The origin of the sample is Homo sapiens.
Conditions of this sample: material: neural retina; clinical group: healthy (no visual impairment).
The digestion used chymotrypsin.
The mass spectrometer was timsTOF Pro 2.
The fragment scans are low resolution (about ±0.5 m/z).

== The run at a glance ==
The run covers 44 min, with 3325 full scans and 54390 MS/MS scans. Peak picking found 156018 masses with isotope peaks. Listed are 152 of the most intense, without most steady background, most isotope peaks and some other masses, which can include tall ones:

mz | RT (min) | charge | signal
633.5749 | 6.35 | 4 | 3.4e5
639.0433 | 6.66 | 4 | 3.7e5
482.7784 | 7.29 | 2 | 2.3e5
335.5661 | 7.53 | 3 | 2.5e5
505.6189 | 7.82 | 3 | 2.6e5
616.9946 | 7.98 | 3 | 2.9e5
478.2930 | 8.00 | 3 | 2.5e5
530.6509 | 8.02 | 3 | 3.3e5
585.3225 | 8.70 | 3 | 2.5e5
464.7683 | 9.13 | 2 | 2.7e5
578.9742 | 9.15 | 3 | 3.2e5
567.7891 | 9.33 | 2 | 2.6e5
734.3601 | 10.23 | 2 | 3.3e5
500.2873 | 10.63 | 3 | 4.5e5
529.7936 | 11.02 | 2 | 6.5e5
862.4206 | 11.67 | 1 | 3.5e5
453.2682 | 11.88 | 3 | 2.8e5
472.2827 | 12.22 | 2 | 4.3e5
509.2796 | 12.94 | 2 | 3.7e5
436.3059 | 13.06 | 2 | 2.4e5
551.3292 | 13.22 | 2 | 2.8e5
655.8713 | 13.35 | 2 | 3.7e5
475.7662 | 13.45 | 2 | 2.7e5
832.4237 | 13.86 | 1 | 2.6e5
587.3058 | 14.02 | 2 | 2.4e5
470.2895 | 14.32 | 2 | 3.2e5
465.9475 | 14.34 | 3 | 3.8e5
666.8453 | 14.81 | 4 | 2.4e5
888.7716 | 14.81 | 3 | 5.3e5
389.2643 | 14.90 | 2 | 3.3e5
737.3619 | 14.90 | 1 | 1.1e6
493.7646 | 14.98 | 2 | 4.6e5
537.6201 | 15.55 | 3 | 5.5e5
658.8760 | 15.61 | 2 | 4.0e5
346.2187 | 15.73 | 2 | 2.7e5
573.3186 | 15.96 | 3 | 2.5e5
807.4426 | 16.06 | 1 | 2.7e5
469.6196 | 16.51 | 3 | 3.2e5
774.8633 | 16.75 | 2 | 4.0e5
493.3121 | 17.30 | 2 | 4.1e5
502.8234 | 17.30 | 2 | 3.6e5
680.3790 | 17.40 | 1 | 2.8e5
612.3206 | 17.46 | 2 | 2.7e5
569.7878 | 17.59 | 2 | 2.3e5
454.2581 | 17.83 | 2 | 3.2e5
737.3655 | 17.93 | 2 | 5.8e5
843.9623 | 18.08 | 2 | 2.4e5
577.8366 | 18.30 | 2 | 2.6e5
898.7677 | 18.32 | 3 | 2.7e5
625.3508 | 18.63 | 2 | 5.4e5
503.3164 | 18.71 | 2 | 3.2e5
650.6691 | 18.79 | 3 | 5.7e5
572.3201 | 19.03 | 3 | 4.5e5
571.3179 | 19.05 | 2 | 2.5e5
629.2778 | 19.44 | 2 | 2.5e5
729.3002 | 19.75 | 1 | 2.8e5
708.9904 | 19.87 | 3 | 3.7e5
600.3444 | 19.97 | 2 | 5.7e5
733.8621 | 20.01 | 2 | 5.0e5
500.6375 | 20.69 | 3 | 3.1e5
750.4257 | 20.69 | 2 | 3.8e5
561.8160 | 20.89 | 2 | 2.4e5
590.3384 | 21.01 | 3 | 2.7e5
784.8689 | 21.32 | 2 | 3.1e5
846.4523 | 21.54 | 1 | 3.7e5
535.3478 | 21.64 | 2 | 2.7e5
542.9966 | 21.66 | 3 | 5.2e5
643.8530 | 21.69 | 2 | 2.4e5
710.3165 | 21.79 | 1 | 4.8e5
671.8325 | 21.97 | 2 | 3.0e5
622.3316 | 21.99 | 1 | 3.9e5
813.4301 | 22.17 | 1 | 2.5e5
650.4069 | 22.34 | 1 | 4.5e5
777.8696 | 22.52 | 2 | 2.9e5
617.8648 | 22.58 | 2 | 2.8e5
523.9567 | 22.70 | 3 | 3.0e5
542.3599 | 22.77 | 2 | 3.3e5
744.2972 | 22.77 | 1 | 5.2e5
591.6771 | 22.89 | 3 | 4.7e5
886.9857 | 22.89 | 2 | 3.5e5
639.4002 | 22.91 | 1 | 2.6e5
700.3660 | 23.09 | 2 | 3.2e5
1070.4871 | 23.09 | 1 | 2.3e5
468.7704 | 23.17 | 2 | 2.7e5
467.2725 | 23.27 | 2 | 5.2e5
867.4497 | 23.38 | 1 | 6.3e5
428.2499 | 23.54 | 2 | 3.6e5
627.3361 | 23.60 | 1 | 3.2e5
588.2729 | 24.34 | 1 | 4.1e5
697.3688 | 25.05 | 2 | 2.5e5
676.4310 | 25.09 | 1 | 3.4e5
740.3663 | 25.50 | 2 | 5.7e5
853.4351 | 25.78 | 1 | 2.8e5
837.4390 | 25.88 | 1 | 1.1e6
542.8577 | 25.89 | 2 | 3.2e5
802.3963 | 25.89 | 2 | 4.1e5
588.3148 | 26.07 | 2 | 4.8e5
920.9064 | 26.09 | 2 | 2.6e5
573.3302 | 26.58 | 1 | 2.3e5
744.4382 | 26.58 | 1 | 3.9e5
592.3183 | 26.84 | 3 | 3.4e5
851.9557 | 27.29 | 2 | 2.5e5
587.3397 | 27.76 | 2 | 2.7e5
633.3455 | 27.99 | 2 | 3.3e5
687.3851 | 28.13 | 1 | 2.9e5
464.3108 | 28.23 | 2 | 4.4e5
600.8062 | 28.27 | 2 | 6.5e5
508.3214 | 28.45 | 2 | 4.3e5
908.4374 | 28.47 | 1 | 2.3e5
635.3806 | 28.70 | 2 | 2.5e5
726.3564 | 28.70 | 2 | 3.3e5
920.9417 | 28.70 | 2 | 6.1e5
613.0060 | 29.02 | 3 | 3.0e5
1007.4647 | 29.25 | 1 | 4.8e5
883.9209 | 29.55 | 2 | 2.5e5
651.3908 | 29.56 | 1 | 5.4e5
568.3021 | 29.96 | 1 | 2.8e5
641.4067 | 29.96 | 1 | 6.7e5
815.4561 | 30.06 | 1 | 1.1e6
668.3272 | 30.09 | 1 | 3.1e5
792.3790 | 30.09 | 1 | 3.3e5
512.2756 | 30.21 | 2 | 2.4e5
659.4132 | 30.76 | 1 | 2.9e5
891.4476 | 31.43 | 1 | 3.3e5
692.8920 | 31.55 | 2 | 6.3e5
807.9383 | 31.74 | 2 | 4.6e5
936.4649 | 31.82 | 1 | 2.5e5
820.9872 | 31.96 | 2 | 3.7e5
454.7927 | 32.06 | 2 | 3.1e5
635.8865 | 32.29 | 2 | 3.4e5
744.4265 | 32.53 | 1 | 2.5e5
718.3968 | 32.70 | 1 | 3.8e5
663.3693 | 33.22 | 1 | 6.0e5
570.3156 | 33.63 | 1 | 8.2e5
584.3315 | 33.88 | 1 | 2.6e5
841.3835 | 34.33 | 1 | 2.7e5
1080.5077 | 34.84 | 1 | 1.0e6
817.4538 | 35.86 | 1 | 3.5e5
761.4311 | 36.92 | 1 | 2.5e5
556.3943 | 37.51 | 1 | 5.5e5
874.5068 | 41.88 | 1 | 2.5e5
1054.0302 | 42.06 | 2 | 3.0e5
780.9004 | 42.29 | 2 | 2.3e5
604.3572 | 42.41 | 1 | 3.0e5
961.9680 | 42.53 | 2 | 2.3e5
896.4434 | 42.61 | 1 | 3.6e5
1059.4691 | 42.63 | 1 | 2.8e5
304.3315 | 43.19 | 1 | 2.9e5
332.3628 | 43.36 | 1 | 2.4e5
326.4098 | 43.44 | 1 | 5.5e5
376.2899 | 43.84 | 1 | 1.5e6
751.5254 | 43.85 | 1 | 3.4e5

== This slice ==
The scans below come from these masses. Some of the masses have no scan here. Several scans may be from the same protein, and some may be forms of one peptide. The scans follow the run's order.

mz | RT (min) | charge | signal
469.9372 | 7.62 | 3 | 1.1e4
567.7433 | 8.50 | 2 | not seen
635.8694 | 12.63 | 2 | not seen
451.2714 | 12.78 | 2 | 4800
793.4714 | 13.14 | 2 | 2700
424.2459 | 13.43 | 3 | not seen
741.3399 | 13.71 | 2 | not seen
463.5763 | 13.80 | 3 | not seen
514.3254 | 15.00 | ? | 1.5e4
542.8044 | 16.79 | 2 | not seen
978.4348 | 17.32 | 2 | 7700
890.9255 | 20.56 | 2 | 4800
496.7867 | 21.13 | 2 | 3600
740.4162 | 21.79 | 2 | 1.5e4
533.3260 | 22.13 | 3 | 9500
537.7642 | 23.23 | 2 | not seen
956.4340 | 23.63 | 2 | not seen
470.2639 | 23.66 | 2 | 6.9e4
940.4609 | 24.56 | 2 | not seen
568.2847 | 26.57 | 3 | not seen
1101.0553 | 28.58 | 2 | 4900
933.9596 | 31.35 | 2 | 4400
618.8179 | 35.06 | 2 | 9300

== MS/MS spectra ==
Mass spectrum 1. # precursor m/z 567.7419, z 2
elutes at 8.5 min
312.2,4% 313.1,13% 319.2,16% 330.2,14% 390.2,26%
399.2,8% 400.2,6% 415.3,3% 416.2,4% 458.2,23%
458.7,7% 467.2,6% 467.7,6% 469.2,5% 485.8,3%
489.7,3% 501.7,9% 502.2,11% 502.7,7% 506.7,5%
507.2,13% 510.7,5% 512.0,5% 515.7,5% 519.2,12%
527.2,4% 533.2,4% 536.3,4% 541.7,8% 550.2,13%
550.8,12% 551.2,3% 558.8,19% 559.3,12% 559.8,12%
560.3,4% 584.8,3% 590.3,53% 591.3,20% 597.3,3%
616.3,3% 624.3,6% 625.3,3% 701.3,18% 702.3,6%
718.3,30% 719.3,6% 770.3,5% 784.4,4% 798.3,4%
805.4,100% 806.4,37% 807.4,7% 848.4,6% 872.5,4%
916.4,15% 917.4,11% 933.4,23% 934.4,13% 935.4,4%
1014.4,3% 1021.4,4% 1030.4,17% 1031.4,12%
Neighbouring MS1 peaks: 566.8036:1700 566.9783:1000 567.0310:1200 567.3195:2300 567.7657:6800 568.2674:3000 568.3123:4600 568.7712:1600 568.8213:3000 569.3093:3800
Assigned peaks:
- y2 +HY, 319.2
- y3 +A, 390.2
- y4 +E, 519.2
- y5 +A, 590.3
- y6 +Q, 718.3
- y7 +S, 805.4
- y8 +Q, 933.4
- y8²⁺, 467.2
- y9²⁺ +S, 510.7
- b3 +NSQ, 330.2
- b6 +SQA, 616.3
- y6-NH3, 701.3
- y8-NH3, 916.4
- y8-H2O²⁺, 458.2
- y9-H2O²⁺, 501.7
- b3-H2O, 312.2
- b3-NH3, 313.1
- b4-H2O, 399.2
- b5-H2O, 527.2
- b8-H2O, 798.3
- precursor-H2O²⁺, 558.8
- y5 M+1, 591.3
- y6-NH3 M+1, 702.3
- y6 M+1, 719.3
- y7 M+1, 806.4
- y8-NH3 M+1, 917.4
- y8 M+1, 934.4
Proposed peptide: NSQSQAEAHY (very strong)

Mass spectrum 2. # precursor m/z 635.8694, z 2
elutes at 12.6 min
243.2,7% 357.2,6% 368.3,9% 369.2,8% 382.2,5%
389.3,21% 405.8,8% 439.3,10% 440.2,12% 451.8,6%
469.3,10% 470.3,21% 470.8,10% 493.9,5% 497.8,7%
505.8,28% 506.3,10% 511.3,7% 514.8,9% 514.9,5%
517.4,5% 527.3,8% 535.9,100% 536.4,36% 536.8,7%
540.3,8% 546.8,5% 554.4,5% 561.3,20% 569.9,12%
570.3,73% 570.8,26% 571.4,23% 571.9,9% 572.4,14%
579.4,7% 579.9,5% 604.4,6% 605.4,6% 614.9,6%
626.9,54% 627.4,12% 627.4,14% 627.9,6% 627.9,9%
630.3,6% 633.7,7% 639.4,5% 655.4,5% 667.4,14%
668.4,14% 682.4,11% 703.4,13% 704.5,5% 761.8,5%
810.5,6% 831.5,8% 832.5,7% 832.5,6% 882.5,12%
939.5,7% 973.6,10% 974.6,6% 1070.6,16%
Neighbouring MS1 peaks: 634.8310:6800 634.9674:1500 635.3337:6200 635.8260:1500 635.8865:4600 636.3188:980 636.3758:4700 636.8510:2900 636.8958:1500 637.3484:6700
Assigned peaks:
- y3 +KEL, 389.3
- y4 +K, 517.4
- y5 +S, 604.4
- y6 +V, 703.4
- y7 +K, 831.5
- y8²⁺ +A, 451.8
- y9 +A, 973.6
- y10 +P, 1070.6
- y10²⁺, 535.9
- b5, 440.2
- b7 +KV, 667.4
- b9 +SK, 882.5
- b10²⁺ +K, 505.8
- b11²⁺ +E, 570.3
- y2-H2O, 243.2
- a6, 540.3
- a7, 639.4
- precursor-H2O²⁺, 626.9
- y6 M+1, 704.5
- y9 M+1, 974.6
Proposed peptide: (ac)-SAPAAKVSKKEL (very strong)

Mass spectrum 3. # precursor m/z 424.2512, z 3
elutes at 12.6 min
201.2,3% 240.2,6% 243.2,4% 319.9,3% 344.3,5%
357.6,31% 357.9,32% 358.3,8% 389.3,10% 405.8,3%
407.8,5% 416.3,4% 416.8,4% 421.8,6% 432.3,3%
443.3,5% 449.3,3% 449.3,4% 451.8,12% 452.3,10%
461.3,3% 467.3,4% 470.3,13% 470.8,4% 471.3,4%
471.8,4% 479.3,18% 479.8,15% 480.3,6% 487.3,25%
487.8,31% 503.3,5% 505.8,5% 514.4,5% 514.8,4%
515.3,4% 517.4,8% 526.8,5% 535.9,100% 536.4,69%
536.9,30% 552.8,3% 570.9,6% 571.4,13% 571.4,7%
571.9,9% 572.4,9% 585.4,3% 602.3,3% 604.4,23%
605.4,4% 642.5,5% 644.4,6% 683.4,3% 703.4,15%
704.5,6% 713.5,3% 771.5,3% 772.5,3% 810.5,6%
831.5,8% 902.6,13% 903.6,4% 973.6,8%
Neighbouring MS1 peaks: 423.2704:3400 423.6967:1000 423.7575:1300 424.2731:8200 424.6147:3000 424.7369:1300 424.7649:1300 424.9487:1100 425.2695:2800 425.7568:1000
Same neutral mass as scan 2, at another charge and at about the same time. Shared peaks include that scan's y3, y4, y5, y6, y7, y8²⁺, y9 and y10²⁺.
Assigned peaks:
- y3 +KEL, 389.3
- y4 +K, 517.4
- y5 +S, 604.4
- y6 +V, 703.4
- y7 +K, 831.5
- y7²⁺, 416.3
- y8 +A, 902.6
- y8²⁺, 451.8
- y9 +A, 973.6
- y9²⁺, 487.3
- y10²⁺ +P, 535.9
- y10³⁺, 357.9
- y11²⁺ +A, 571.4
- b2 +(ac)-SA, 201.2
- b10²⁺, 505.8
- y2-H2O, 243.2
- y5 M+1, 605.4
- y6 M+1, 704.5
- y8 M+1, 903.6
Proposed peptide: (ac)-SAPAAKVSKKEL (very strong)

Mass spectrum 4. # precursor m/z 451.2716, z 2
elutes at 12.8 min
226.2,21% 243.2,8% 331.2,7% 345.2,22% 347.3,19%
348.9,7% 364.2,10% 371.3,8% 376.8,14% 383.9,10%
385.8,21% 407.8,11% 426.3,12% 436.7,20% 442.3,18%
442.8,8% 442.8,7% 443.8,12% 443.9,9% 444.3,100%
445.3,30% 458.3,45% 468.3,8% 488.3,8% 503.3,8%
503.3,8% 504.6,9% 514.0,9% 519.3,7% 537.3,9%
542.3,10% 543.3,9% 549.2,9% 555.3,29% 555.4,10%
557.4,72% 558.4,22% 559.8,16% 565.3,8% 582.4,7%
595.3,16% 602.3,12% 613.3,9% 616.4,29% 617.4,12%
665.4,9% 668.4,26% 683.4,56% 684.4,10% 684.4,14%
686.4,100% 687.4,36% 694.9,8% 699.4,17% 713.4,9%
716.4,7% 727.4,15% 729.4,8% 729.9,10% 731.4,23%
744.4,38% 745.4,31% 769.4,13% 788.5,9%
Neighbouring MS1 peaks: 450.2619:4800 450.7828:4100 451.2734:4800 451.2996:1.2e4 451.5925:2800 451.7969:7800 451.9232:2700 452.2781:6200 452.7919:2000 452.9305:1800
Assigned peaks:
- y3 +KSL, 347.3
- y4 +P, 444.3
- y5 +L, 557.4
- y6 +E, 686.4
- y7²⁺ +K, 407.8
- b3 +SKE, 345.2
- b4 +L, 458.3
- b5 +P, 555.3
- b6 +K, 683.4
- y4-H2O, 426.3
- y6-H2O, 668.4
- b5-H2O, 537.3
- b6-H2O, 665.4
- precursor-H2O²⁺, 442.3
- y4 M+1, 445.3
- y5 M+1, 558.4
- b6 M+1, 684.4
- y6 M+1, 687.4
Proposed peptide: SKELPKSL (very strong)

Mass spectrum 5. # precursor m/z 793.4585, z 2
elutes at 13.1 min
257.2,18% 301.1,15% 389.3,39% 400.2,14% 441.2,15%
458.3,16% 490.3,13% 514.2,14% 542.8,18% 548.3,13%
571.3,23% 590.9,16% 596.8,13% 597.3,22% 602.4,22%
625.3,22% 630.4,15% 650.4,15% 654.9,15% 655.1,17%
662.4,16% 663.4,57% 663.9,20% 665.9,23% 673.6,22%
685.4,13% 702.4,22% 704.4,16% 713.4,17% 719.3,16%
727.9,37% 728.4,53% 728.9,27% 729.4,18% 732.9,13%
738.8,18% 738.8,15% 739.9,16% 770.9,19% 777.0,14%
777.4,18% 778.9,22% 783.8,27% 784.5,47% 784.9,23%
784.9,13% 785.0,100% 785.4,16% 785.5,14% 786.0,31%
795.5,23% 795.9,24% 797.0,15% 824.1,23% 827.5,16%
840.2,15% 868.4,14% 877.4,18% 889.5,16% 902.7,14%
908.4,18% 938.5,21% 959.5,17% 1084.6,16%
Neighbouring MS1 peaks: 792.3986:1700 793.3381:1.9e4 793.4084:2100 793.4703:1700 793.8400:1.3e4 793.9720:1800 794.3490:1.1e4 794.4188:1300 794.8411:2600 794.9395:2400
Assigned peaks:
- y3 +KEL, 389.3
- y5 +KI, 630.4
- y8 +AEE, 959.5
- b4, 514.2
- b7 +IAE, 827.5
- b9 +EK, 1084.6
- b11²⁺ +IK, 663.4
- b12²⁺ +E, 727.9
- b8-H2O, 938.5
- precursor-H2O²⁺, 784.5
Proposed peptide: EKQKIAEEKIKEL (very strong)

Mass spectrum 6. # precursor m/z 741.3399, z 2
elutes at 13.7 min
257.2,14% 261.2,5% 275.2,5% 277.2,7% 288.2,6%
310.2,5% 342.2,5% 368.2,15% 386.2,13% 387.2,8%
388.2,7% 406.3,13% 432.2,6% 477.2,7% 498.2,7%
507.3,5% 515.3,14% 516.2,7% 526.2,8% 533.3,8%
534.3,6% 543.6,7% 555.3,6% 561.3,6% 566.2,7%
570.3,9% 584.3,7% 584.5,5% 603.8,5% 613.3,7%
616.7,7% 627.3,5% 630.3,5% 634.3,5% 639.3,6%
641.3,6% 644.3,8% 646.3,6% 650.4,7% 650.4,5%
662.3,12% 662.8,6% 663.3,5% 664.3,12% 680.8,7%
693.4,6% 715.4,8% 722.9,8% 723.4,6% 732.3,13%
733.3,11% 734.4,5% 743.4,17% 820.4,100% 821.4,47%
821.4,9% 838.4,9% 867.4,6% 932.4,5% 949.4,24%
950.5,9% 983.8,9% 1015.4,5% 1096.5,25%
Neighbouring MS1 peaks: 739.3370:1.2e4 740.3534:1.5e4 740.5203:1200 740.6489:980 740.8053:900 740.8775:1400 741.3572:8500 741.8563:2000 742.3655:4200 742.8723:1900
Assigned peaks:
- y4, 406.3
- y5 +T, 507.3
- y7 +SE, 723.4
- y8 +P, 820.4
- y9 +E, 949.4
- y10 +F, 1096.5
- y12²⁺ +GQ, 641.3
- b4, 386.2
- b5 +F, 533.3
- b6 +E, 662.3
- y3-NH3, 288.2
- y9-NH3, 932.4
- b4-H2O, 368.2
- b5-H2O, 515.3
- b6-H2O, 644.3
- a6, 634.3
- precursor-H2O²⁺, 732.3
- y8 M+1, 821.4
- y9 M+1, 950.5
Proposed peptide: EAGQFEPSETTAKS (very strong)

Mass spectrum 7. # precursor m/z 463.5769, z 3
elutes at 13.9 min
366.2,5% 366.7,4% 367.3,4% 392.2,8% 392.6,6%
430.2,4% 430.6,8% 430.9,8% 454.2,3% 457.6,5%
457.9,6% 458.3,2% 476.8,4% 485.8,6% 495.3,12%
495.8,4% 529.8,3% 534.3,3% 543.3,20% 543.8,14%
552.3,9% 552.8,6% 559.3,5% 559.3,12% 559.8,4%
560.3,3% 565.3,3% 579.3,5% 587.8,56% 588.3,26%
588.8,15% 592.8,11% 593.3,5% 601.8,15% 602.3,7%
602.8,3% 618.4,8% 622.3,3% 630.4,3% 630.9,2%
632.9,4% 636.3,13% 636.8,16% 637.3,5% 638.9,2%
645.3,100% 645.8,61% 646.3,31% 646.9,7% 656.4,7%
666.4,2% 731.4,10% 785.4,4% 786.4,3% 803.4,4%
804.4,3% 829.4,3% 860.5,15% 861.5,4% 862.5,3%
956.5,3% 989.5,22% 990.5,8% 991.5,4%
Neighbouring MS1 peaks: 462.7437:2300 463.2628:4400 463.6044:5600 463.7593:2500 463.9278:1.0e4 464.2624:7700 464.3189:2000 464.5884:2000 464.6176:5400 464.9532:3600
Assigned peaks:
- y4, 618.4
- y5 +I, 731.4
- y5²⁺, 366.2
- y6 +E, 860.5
- y7 +E, 989.5
- y7²⁺, 495.3
- y8²⁺ +K, 559.3
- y9²⁺ +G, 587.8
- y10²⁺ +D, 645.3
- b10²⁺, 592.8
- y10-H2O²⁺, 636.3
- y6 M+1, 861.5
- y7 M+1, 990.5
Proposed peptide: VDGKEEIRKEW (very strong)

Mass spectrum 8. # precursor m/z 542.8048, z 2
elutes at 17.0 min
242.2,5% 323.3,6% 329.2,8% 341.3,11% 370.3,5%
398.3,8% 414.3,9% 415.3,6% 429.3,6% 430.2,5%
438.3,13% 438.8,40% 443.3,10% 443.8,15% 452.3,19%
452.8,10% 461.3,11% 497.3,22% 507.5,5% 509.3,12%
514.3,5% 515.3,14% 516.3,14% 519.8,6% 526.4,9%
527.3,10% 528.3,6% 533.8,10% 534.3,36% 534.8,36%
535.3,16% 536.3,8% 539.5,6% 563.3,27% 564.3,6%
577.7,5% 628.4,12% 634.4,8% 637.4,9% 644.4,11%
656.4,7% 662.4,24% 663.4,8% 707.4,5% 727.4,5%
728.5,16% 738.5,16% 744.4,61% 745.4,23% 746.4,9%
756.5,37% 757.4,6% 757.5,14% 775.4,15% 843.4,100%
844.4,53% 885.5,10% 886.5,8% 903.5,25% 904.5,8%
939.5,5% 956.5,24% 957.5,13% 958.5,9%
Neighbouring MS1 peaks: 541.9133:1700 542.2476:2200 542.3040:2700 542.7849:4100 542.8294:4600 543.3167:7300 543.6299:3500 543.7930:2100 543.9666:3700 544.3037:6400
Assigned peaks:
- y2 +FY, 329.2
- y3 +T, 430.2
- y6 +GKE, 744.4
- y7 +V, 843.4
- y8 +L, 956.5
- b2 +KL, 242.2
- b3 +V, 341.3
- b4 +G, 398.3
- b5 +K, 526.4
- b7 +ET, 756.5
- b8 +F, 903.5
- y6-NH3, 727.4
- y8-NH3, 939.5
- b3-H2O, 323.3
- b5-NH3, 509.3
- b6-H2O, 637.4
- b7-H2O, 738.5
- b8-H2O, 885.5
- a7, 728.5
- precursor-H2O²⁺, 533.8
- y6 M+1, 745.4
- b7 M+1, 757.4
- y7 M+1, 844.4
- b8 M+1, 904.5
- y8 M+1, 957.5
Proposed peptide: KLVGKETFY (very strong)

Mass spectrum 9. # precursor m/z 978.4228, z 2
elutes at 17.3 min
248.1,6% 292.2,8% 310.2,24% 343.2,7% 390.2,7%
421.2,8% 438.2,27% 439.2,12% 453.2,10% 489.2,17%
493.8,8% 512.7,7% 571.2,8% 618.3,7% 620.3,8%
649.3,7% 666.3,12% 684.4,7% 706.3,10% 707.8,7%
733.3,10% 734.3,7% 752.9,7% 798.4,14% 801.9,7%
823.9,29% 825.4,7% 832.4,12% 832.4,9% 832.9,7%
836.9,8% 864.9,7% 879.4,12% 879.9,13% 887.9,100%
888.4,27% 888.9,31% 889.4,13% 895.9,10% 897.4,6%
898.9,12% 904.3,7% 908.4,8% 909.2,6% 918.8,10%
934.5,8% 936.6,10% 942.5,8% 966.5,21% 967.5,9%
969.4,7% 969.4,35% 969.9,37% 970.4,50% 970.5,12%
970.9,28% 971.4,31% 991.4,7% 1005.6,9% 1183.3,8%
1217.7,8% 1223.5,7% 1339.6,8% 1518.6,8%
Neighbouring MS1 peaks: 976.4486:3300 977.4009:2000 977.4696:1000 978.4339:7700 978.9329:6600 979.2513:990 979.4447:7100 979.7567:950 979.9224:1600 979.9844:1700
Assigned peaks:
- y2 +QY, 310.2
- y3 +Q, 438.2
- y5 +DL, 666.3
- y7 +GR, 879.4
- y8 +S, 966.5
- y10 +EQ, 1223.5
- y13²⁺ +QED, 798.4
- b5, 489.2
- b6 +E, 618.3
- b7 +D, 733.3
- b14, 1518.6
- b15²⁺ +Q, 823.9
- b16²⁺ +Q, 887.9
- y2-H2O, 292.2
- y3-NH3, 421.2
- y5-NH3, 649.3
- b4-H2O, 343.2
- precursor-H2O²⁺, 969.9
- precursor-NH3²⁺, 970.4
- y8 M+1, 967.5
Proposed peptide: AASMQEDEQSGRDLQQY (very strong)

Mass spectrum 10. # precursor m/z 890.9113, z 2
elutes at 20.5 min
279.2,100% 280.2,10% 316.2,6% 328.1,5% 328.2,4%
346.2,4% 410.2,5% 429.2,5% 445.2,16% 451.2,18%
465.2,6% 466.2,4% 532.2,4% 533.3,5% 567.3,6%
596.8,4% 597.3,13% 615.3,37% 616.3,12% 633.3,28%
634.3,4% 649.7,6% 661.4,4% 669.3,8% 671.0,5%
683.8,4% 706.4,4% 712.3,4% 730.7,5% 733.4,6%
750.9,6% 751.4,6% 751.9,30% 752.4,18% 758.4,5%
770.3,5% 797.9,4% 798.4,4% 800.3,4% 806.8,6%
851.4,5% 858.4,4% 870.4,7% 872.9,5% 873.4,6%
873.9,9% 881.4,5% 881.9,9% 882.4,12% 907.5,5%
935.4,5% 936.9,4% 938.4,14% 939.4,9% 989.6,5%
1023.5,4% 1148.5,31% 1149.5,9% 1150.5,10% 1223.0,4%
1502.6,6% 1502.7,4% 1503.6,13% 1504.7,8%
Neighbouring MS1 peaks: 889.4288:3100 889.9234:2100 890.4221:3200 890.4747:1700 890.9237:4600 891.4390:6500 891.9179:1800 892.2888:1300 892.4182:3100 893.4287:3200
Assigned peaks:
- y2 +PY, 279.2
- y4 +GE, 465.2
- y7 +RET, 851.4
- y8 +S, 938.4
- y10 +PI, 1148.5
- y13²⁺ +EST, 733.4
- y14²⁺ +E, 797.9
- b3 +SVE, 316.2
- b4 +E, 445.2
- b5 +S, 532.2
- b6 +T, 633.3
- b14, 1502.6
- b14²⁺, 751.9
- b6-H2O, 615.3
- b7-H2O, 712.3
- precursor-H2O²⁺, 881.9
- b6-H2O M+1, 616.3
- b6 M+1, 634.3
- y8 M+1, 939.4
- y10 M+1, 1149.5
Proposed peptide: SVEESTPISRETGEPY (very strong)

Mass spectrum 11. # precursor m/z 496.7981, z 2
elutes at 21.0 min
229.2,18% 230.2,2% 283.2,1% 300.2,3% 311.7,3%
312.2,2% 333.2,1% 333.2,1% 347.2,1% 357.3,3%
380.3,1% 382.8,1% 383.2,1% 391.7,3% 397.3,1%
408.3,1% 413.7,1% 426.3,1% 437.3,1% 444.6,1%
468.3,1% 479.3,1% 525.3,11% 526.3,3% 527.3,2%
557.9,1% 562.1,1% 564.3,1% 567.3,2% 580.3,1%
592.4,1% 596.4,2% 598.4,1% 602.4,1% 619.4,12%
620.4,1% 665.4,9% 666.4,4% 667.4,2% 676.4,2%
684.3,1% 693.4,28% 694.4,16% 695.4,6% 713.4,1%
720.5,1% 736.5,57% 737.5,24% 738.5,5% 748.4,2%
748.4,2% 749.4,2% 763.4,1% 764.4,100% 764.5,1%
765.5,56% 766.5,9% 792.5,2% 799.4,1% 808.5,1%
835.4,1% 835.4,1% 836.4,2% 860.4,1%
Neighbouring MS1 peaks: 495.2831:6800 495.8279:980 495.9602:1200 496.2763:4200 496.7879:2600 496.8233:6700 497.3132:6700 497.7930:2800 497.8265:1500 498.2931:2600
Assigned peaks:
- y2 +PL, 229.2
- y3 +A, 300.2
- b3 +SLR, 357.3
- b5 +PA, 525.3
- b6²⁺ +P, 311.7
- b7 +A, 693.4
- b8 +A, 764.4
- a7, 665.4
- a8, 736.5
- b5 M+1, 526.3
- b7 M+1, 694.4
Proposed peptide: SLRPAPAAPL (strong)

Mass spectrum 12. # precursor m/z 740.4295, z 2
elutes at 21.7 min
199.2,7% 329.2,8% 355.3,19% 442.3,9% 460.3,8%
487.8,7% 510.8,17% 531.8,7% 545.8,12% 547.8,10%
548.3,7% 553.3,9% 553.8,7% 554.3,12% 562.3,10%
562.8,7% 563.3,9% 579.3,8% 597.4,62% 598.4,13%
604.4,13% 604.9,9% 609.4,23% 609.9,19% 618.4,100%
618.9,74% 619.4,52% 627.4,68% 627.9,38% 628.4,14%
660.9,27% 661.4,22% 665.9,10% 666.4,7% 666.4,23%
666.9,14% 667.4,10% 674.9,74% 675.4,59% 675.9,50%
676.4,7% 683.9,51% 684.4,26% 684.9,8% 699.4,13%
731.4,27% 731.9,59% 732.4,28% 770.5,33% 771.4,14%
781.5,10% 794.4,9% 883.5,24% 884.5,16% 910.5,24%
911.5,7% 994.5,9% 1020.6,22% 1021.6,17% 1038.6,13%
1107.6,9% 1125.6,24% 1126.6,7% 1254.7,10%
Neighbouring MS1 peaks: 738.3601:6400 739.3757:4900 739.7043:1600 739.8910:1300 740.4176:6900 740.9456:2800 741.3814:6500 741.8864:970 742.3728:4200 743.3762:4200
Assigned peaks:
- y4, 460.3
- y5 +H, 597.4
- y7 +AI, 781.5
- y8 +E, 910.5
- y9 +K, 1038.6
- y10 +S, 1125.6
- y11²⁺ +Q, 627.4
- y12²⁺ +L, 683.9
- b3 +ILQ, 355.3
- b4 +S, 442.3
- b6 +KE, 699.4
- b7 +A, 770.5
- b8 +I, 883.5
- b9 +H, 1020.6
- b10 +S, 1107.6
- y5-H2O, 579.3
- b5-NH3, 553.3
- a2, 199.2
- b9²⁺ or y9-H2O²⁺, 510.8
- b10²⁺ or y10-H2O²⁺, 554.3
- b11²⁺ or y11-H2O²⁺, 618.4
- b12²⁺ or y12-H2O²⁺, 674.9
- precursor-H2O²⁺, 731.4
- y5 M+1, 598.4
- b7 M+1, 771.4
- b8 M+1, 884.5
- y8 M+1, 911.5
- y10 M+1, 1126.6
Proposed peptide: ILQSKEAIHSQLL (very strong)

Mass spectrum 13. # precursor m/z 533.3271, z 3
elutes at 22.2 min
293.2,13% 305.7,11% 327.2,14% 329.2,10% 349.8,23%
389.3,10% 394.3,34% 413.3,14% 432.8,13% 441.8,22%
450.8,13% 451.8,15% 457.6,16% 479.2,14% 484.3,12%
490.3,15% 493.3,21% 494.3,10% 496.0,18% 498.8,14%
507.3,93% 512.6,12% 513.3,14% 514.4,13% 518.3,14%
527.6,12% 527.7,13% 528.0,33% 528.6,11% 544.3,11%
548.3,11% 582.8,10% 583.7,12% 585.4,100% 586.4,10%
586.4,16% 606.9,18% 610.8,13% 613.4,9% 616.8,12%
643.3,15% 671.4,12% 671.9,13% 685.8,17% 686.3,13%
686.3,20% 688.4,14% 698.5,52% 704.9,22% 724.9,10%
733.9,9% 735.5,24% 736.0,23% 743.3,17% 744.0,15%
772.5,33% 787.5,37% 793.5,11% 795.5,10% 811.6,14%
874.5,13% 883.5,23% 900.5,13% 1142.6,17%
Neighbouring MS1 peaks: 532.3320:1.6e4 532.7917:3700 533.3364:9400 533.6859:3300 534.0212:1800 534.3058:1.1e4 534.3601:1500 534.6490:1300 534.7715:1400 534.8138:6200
Assigned peaks:
- y3 +EKL, 389.3
- y5 +PV, 585.4
- y6 +I, 698.5
- y7 +I, 811.6
- y9²⁺ +DK, 528.0
- y12²⁺ +MGV, 671.4
- y13²⁺ +K, 735.5
- b5, 544.3
- b7 +DK, 787.5
- b7²⁺, 394.3
- b8 +I, 900.5
- b8²⁺, 450.8
- b9²⁺ +I, 507.3
- b13²⁺, 733.9
- y5 M+1, 586.4
Proposed peptide: KKMGVDKIIPVEKL (very strong)

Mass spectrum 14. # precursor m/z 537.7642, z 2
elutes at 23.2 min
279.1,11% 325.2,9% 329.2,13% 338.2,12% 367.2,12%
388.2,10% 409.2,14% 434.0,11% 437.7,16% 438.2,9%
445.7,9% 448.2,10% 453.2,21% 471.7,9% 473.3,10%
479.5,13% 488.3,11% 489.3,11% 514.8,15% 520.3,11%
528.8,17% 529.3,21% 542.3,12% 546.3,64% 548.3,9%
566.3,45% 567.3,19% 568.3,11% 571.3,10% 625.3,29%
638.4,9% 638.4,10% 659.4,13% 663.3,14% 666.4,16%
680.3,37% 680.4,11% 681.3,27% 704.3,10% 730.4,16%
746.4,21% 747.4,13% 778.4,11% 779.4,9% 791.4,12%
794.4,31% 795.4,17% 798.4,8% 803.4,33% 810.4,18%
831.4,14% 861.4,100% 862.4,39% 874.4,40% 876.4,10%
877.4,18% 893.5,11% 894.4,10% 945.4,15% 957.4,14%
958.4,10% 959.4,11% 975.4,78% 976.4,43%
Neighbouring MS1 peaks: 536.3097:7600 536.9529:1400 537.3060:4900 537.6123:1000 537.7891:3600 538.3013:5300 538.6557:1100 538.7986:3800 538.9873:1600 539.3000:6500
Assigned peaks:
- y3 +LNY, 409.2
- y4 +H, 546.3
- y5 +L, 659.4
- y6 +S, 746.4
- y7 +D, 861.4
- y8 +N, 975.4
- y8²⁺, 488.3
- b3 +VND, 329.2
- b6 +SLH, 666.4
- b8 +LN, 893.5
- y2-NH3, 279.1
- y8-H2O, 957.4
- b8-NH3, 876.4
- precursor-H2O²⁺, 528.8
- y6 M+1, 747.4
- y7 M+1, 862.4
- y8 M+1, 976.4
Proposed peptide: VNDSLHLNY (very strong)

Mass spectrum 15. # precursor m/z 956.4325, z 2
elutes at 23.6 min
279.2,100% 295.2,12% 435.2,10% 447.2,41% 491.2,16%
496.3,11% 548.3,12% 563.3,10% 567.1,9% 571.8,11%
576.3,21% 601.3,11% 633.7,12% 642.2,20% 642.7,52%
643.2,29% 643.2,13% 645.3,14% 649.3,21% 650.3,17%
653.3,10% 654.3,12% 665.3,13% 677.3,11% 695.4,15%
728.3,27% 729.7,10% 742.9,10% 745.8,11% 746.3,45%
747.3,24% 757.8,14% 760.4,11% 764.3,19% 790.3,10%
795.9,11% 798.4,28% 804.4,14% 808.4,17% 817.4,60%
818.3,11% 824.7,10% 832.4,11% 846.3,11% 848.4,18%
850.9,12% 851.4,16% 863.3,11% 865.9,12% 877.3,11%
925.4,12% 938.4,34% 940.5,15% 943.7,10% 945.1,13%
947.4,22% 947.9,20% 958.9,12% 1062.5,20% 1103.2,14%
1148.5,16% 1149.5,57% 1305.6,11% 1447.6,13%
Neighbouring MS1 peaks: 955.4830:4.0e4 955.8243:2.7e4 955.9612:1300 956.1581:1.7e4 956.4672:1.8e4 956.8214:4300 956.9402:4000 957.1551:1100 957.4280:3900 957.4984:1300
Relative to scan 10, the neutral mass is about 131.04 Da heavier. Recurring here: that scan's y2, y7, y8 and y10. Moved by the same mass, divided by the ion's charge: scan 10's b3 to 447.2 (b4 here), b4 to 576.3 (b5 here), b6 to 764.3 (b7 here), b14²⁺ to 817.4 (b15²⁺ here).
Assigned peaks:
- y2 +PY, 279.2
- y6, 695.4
- y7 +R, 851.4
- y8 +S, 938.4
- y10 +PI, 1148.5
- b4, 447.2
- b5 +E, 576.3
- b7 +ST, 764.3
- b13, 1447.6
- b15²⁺ +GE, 817.4
- y6-H2O, 677.3
- b6-H2O, 645.3
- b7-H2O, 746.3
- a5 or y5-H2O, 548.3
- precursor-H2O²⁺, 947.4
- b7-H2O M+1, 747.3
Proposed peptide: MSVEESTPISRETGEPY (very strong)

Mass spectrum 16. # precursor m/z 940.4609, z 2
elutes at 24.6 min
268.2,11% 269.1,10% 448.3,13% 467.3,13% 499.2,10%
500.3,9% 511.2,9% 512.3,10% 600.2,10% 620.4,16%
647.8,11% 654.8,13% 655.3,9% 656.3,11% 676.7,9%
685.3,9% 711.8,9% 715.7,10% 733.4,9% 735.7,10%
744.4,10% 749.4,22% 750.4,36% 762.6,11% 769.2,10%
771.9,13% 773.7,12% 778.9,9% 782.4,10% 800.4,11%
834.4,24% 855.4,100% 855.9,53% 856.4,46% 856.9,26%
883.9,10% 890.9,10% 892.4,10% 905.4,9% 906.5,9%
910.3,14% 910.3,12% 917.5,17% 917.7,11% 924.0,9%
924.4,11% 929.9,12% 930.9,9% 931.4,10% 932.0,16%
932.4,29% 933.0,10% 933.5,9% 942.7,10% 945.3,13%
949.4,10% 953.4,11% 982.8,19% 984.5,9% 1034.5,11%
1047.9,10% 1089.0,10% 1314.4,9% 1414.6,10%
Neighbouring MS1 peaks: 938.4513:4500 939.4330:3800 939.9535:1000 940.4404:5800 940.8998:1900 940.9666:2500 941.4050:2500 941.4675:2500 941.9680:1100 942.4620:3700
Assigned peaks:
- y7, 834.4
- y8 +A, 905.4
- y9 +E, 1034.5
- y13, 1414.6
- y16²⁺ +PPT, 855.4
- y17²⁺ +G, 883.9
- b3 +LGP, 268.2
- b7, 620.4
- b8 +E, 749.4
- b5-H2O, 448.3
- precursor-H2O²⁺, 931.4
Proposed peptide: LGPPTPGEPEAPAQDRTF (very strong)

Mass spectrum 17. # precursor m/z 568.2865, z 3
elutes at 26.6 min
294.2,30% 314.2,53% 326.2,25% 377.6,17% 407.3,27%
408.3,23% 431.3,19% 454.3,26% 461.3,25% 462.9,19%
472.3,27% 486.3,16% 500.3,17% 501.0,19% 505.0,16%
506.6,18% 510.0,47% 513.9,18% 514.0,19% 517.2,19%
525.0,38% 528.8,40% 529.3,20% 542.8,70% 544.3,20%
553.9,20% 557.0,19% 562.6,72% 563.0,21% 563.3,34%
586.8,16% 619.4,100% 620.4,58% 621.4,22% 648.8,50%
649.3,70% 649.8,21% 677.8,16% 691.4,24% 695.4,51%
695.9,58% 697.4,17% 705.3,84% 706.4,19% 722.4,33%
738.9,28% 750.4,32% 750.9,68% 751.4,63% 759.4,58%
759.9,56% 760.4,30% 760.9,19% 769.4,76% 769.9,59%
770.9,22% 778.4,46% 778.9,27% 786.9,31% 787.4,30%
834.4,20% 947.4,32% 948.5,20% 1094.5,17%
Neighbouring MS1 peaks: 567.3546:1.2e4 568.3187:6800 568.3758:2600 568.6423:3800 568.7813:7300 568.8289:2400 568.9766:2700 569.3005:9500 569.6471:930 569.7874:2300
Assigned peaks:
- y2 +KF, 294.2
- y3 +L, 407.3
- y5 +PD, 619.4
- y11²⁺, 695.4
- y12²⁺ +Q, 759.4
- b3 +GKQ, 314.2
- b4 +F, 461.3
- b7 +EDE, 834.4
- b8 +L, 947.4
- b9²⁺ +H, 542.8
- b11²⁺ +PD, 648.8
- b13²⁺ +LK, 769.4
- b6 or b12²⁺, 705.3
- precursor-H2O³⁺, 562.6
- b8 M+1, 948.5
Proposed peptide: GKQFEDELHPDLKF (very strong)

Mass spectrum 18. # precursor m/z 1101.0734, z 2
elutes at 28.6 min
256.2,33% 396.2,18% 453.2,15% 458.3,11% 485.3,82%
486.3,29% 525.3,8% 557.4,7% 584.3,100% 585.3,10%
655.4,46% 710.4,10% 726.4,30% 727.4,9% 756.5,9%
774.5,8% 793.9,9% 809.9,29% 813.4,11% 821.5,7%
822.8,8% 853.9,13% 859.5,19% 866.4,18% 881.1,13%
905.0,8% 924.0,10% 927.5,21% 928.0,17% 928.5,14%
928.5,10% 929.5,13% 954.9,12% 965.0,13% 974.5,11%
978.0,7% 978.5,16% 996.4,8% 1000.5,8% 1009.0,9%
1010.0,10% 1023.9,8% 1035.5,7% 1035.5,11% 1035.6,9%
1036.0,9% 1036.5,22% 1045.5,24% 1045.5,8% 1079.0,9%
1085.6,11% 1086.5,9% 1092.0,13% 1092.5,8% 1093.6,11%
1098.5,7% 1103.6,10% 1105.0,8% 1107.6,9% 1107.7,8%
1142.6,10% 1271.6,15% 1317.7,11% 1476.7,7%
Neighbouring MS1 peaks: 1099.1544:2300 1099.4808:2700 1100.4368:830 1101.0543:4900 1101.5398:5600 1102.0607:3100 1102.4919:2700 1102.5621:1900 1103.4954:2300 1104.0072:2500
Assigned peaks:
- y7, 774.5
- y9 +AE, 974.5
- y13, 1317.7
- y22²⁺, 1009.0
- b3 +(ac)-AAA, 256.2
- b6 +TGA, 485.3
- b7 +V, 584.3
- b8 +A, 655.4
- b9 +A, 726.4
- b10 +S, 813.4
- b22²⁺, 978.0
- y7-H2O, 756.5
- y10-NH3, 1085.6
- y11-NH3, 1142.6
- b5-H2O, 396.2
- b11-H2O, 866.4
- a12 or b21²⁺, 927.5
- b23²⁺ or y23-H2O²⁺, 1035.5
- precursor-H2O²⁺, 1092.0
- b6 M+1, 486.3
- b7 M+1, 585.3
- b9 M+1, 727.4
- y10-NH3 M+1, 1086.5
Proposed peptide: (ac)-AAATGAVAASAASGQAEGKKITDL (very strong)

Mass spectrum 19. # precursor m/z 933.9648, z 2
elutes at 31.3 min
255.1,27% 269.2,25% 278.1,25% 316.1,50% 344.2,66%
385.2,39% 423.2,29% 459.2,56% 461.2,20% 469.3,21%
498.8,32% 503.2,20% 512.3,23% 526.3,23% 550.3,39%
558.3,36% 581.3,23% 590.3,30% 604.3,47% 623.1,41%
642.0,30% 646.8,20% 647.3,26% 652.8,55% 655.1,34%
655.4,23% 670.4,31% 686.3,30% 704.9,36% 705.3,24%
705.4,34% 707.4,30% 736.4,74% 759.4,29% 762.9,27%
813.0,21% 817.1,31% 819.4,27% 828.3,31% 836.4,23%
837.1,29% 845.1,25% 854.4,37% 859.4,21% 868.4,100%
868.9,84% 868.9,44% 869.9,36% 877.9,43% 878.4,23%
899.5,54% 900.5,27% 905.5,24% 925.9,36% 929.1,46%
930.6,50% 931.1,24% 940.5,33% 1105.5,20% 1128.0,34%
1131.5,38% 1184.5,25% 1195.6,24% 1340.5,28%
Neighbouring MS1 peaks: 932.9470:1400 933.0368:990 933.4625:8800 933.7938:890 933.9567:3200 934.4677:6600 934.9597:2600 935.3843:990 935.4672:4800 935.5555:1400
Assigned peaks:
- y2 +HL, 269.2
- y5 +ADA, 526.3
- y7 +PL, 736.4
- y8 +Y, 899.5
- y11 +PKA, 1195.6
- y13²⁺ +VN, 704.9
- b3 +(ac)-TEA, 344.2
- b4 +D, 459.2
- b5 +V, 558.3
- b10, 1131.5
- b16²⁺, 868.4
- b2-H2O, 255.1
- a3, 316.1
- b6-NH3 or y12²⁺, 655.4
- y8 M+1, 900.5
Proposed peptide: (ac)-TEADVNPKAYPLADAHL (very strong)

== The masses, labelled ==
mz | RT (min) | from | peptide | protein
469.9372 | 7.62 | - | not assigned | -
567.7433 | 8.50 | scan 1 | NSQSQAEAHY | ZNF385A
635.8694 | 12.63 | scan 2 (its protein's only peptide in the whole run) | (ac)-SAPAAKVSKKEL | SET (rests on one peptide)
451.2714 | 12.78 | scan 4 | SKELPKSL | ZNF385A
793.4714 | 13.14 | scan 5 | EKQKIAEEKIKEL | PFDN1
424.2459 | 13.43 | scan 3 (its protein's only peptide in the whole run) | (ac)-SAPAAKVSKKEL | SET (rests on one peptide)
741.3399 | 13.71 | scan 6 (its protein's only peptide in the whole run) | EAGQFEPSETTAKS | COA6 (rests on one peptide)
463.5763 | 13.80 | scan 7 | VDGKEEIRKEW | FAIM
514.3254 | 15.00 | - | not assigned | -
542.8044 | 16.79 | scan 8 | KLVGKETFY | FAIM
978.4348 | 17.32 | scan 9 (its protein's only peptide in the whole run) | AASMQEDEQSGRDLQQY | SEC22B (rests on one peptide)
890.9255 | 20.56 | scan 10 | SVEESTPISRETGEPY | EIF4G1
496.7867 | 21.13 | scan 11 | SLRPAPAAPL | ZNF385A
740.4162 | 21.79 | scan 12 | ILQSKEAIHSQLL | PFDN1
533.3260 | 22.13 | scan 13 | KKMGVDKIIPVEKL | MAPRE3
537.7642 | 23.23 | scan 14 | VNDSLHLNY | MAPRE3
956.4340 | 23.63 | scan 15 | MSVEESTPISRETGEPY | EIF4G1
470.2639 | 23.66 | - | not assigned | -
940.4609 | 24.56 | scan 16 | LGPPTPGEPEAPAQDRTF | ZNF385A
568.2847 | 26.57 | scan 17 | GKQFEDELHPDLKF | PPIL1
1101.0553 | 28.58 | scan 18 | (ac)-AAATGAVAASAASGQAEGKKITDL | SLTM
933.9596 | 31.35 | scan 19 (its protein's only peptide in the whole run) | (ac)-TEADVNPKAYPLADAHL | SNU13 (rests on one peptide)
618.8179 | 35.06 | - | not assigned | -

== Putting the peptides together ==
- Scans 1, 4, 11 and 16: 4 peptides of Zinc finger protein 385A (ZNF385A, Q96PM9). These scans cover residues 84-93, 244-261, 316-323 and 347-356 of its 386 residues.
- Scans 5 and 12: 2 peptides of Prefoldin subunit 1 (PFDN1, O60925). These scans cover residues 69-94 of its 122 residues.
- Scans 7 and 8: 2 peptides of Fas apoptotic inhibitory molecule 1 (FAIM, Q9NVQ4). These scans cover residues 34-44 and 47-55 of its 179 residues.
- Scans 10 and 15: 2 peptides of Eukaryotic translation initiation factor 4 gamma 1 (EIF4G1, Q04637). These scans cover residues 295-311 of its 1599 residues.
- Scans 13 and 14: 2 peptides of Microtubule-associated protein RP/EB family member 3 (MAPRE3, Q9UPY8). These scans cover residues 24-32 and 83-96 of its 281 residues.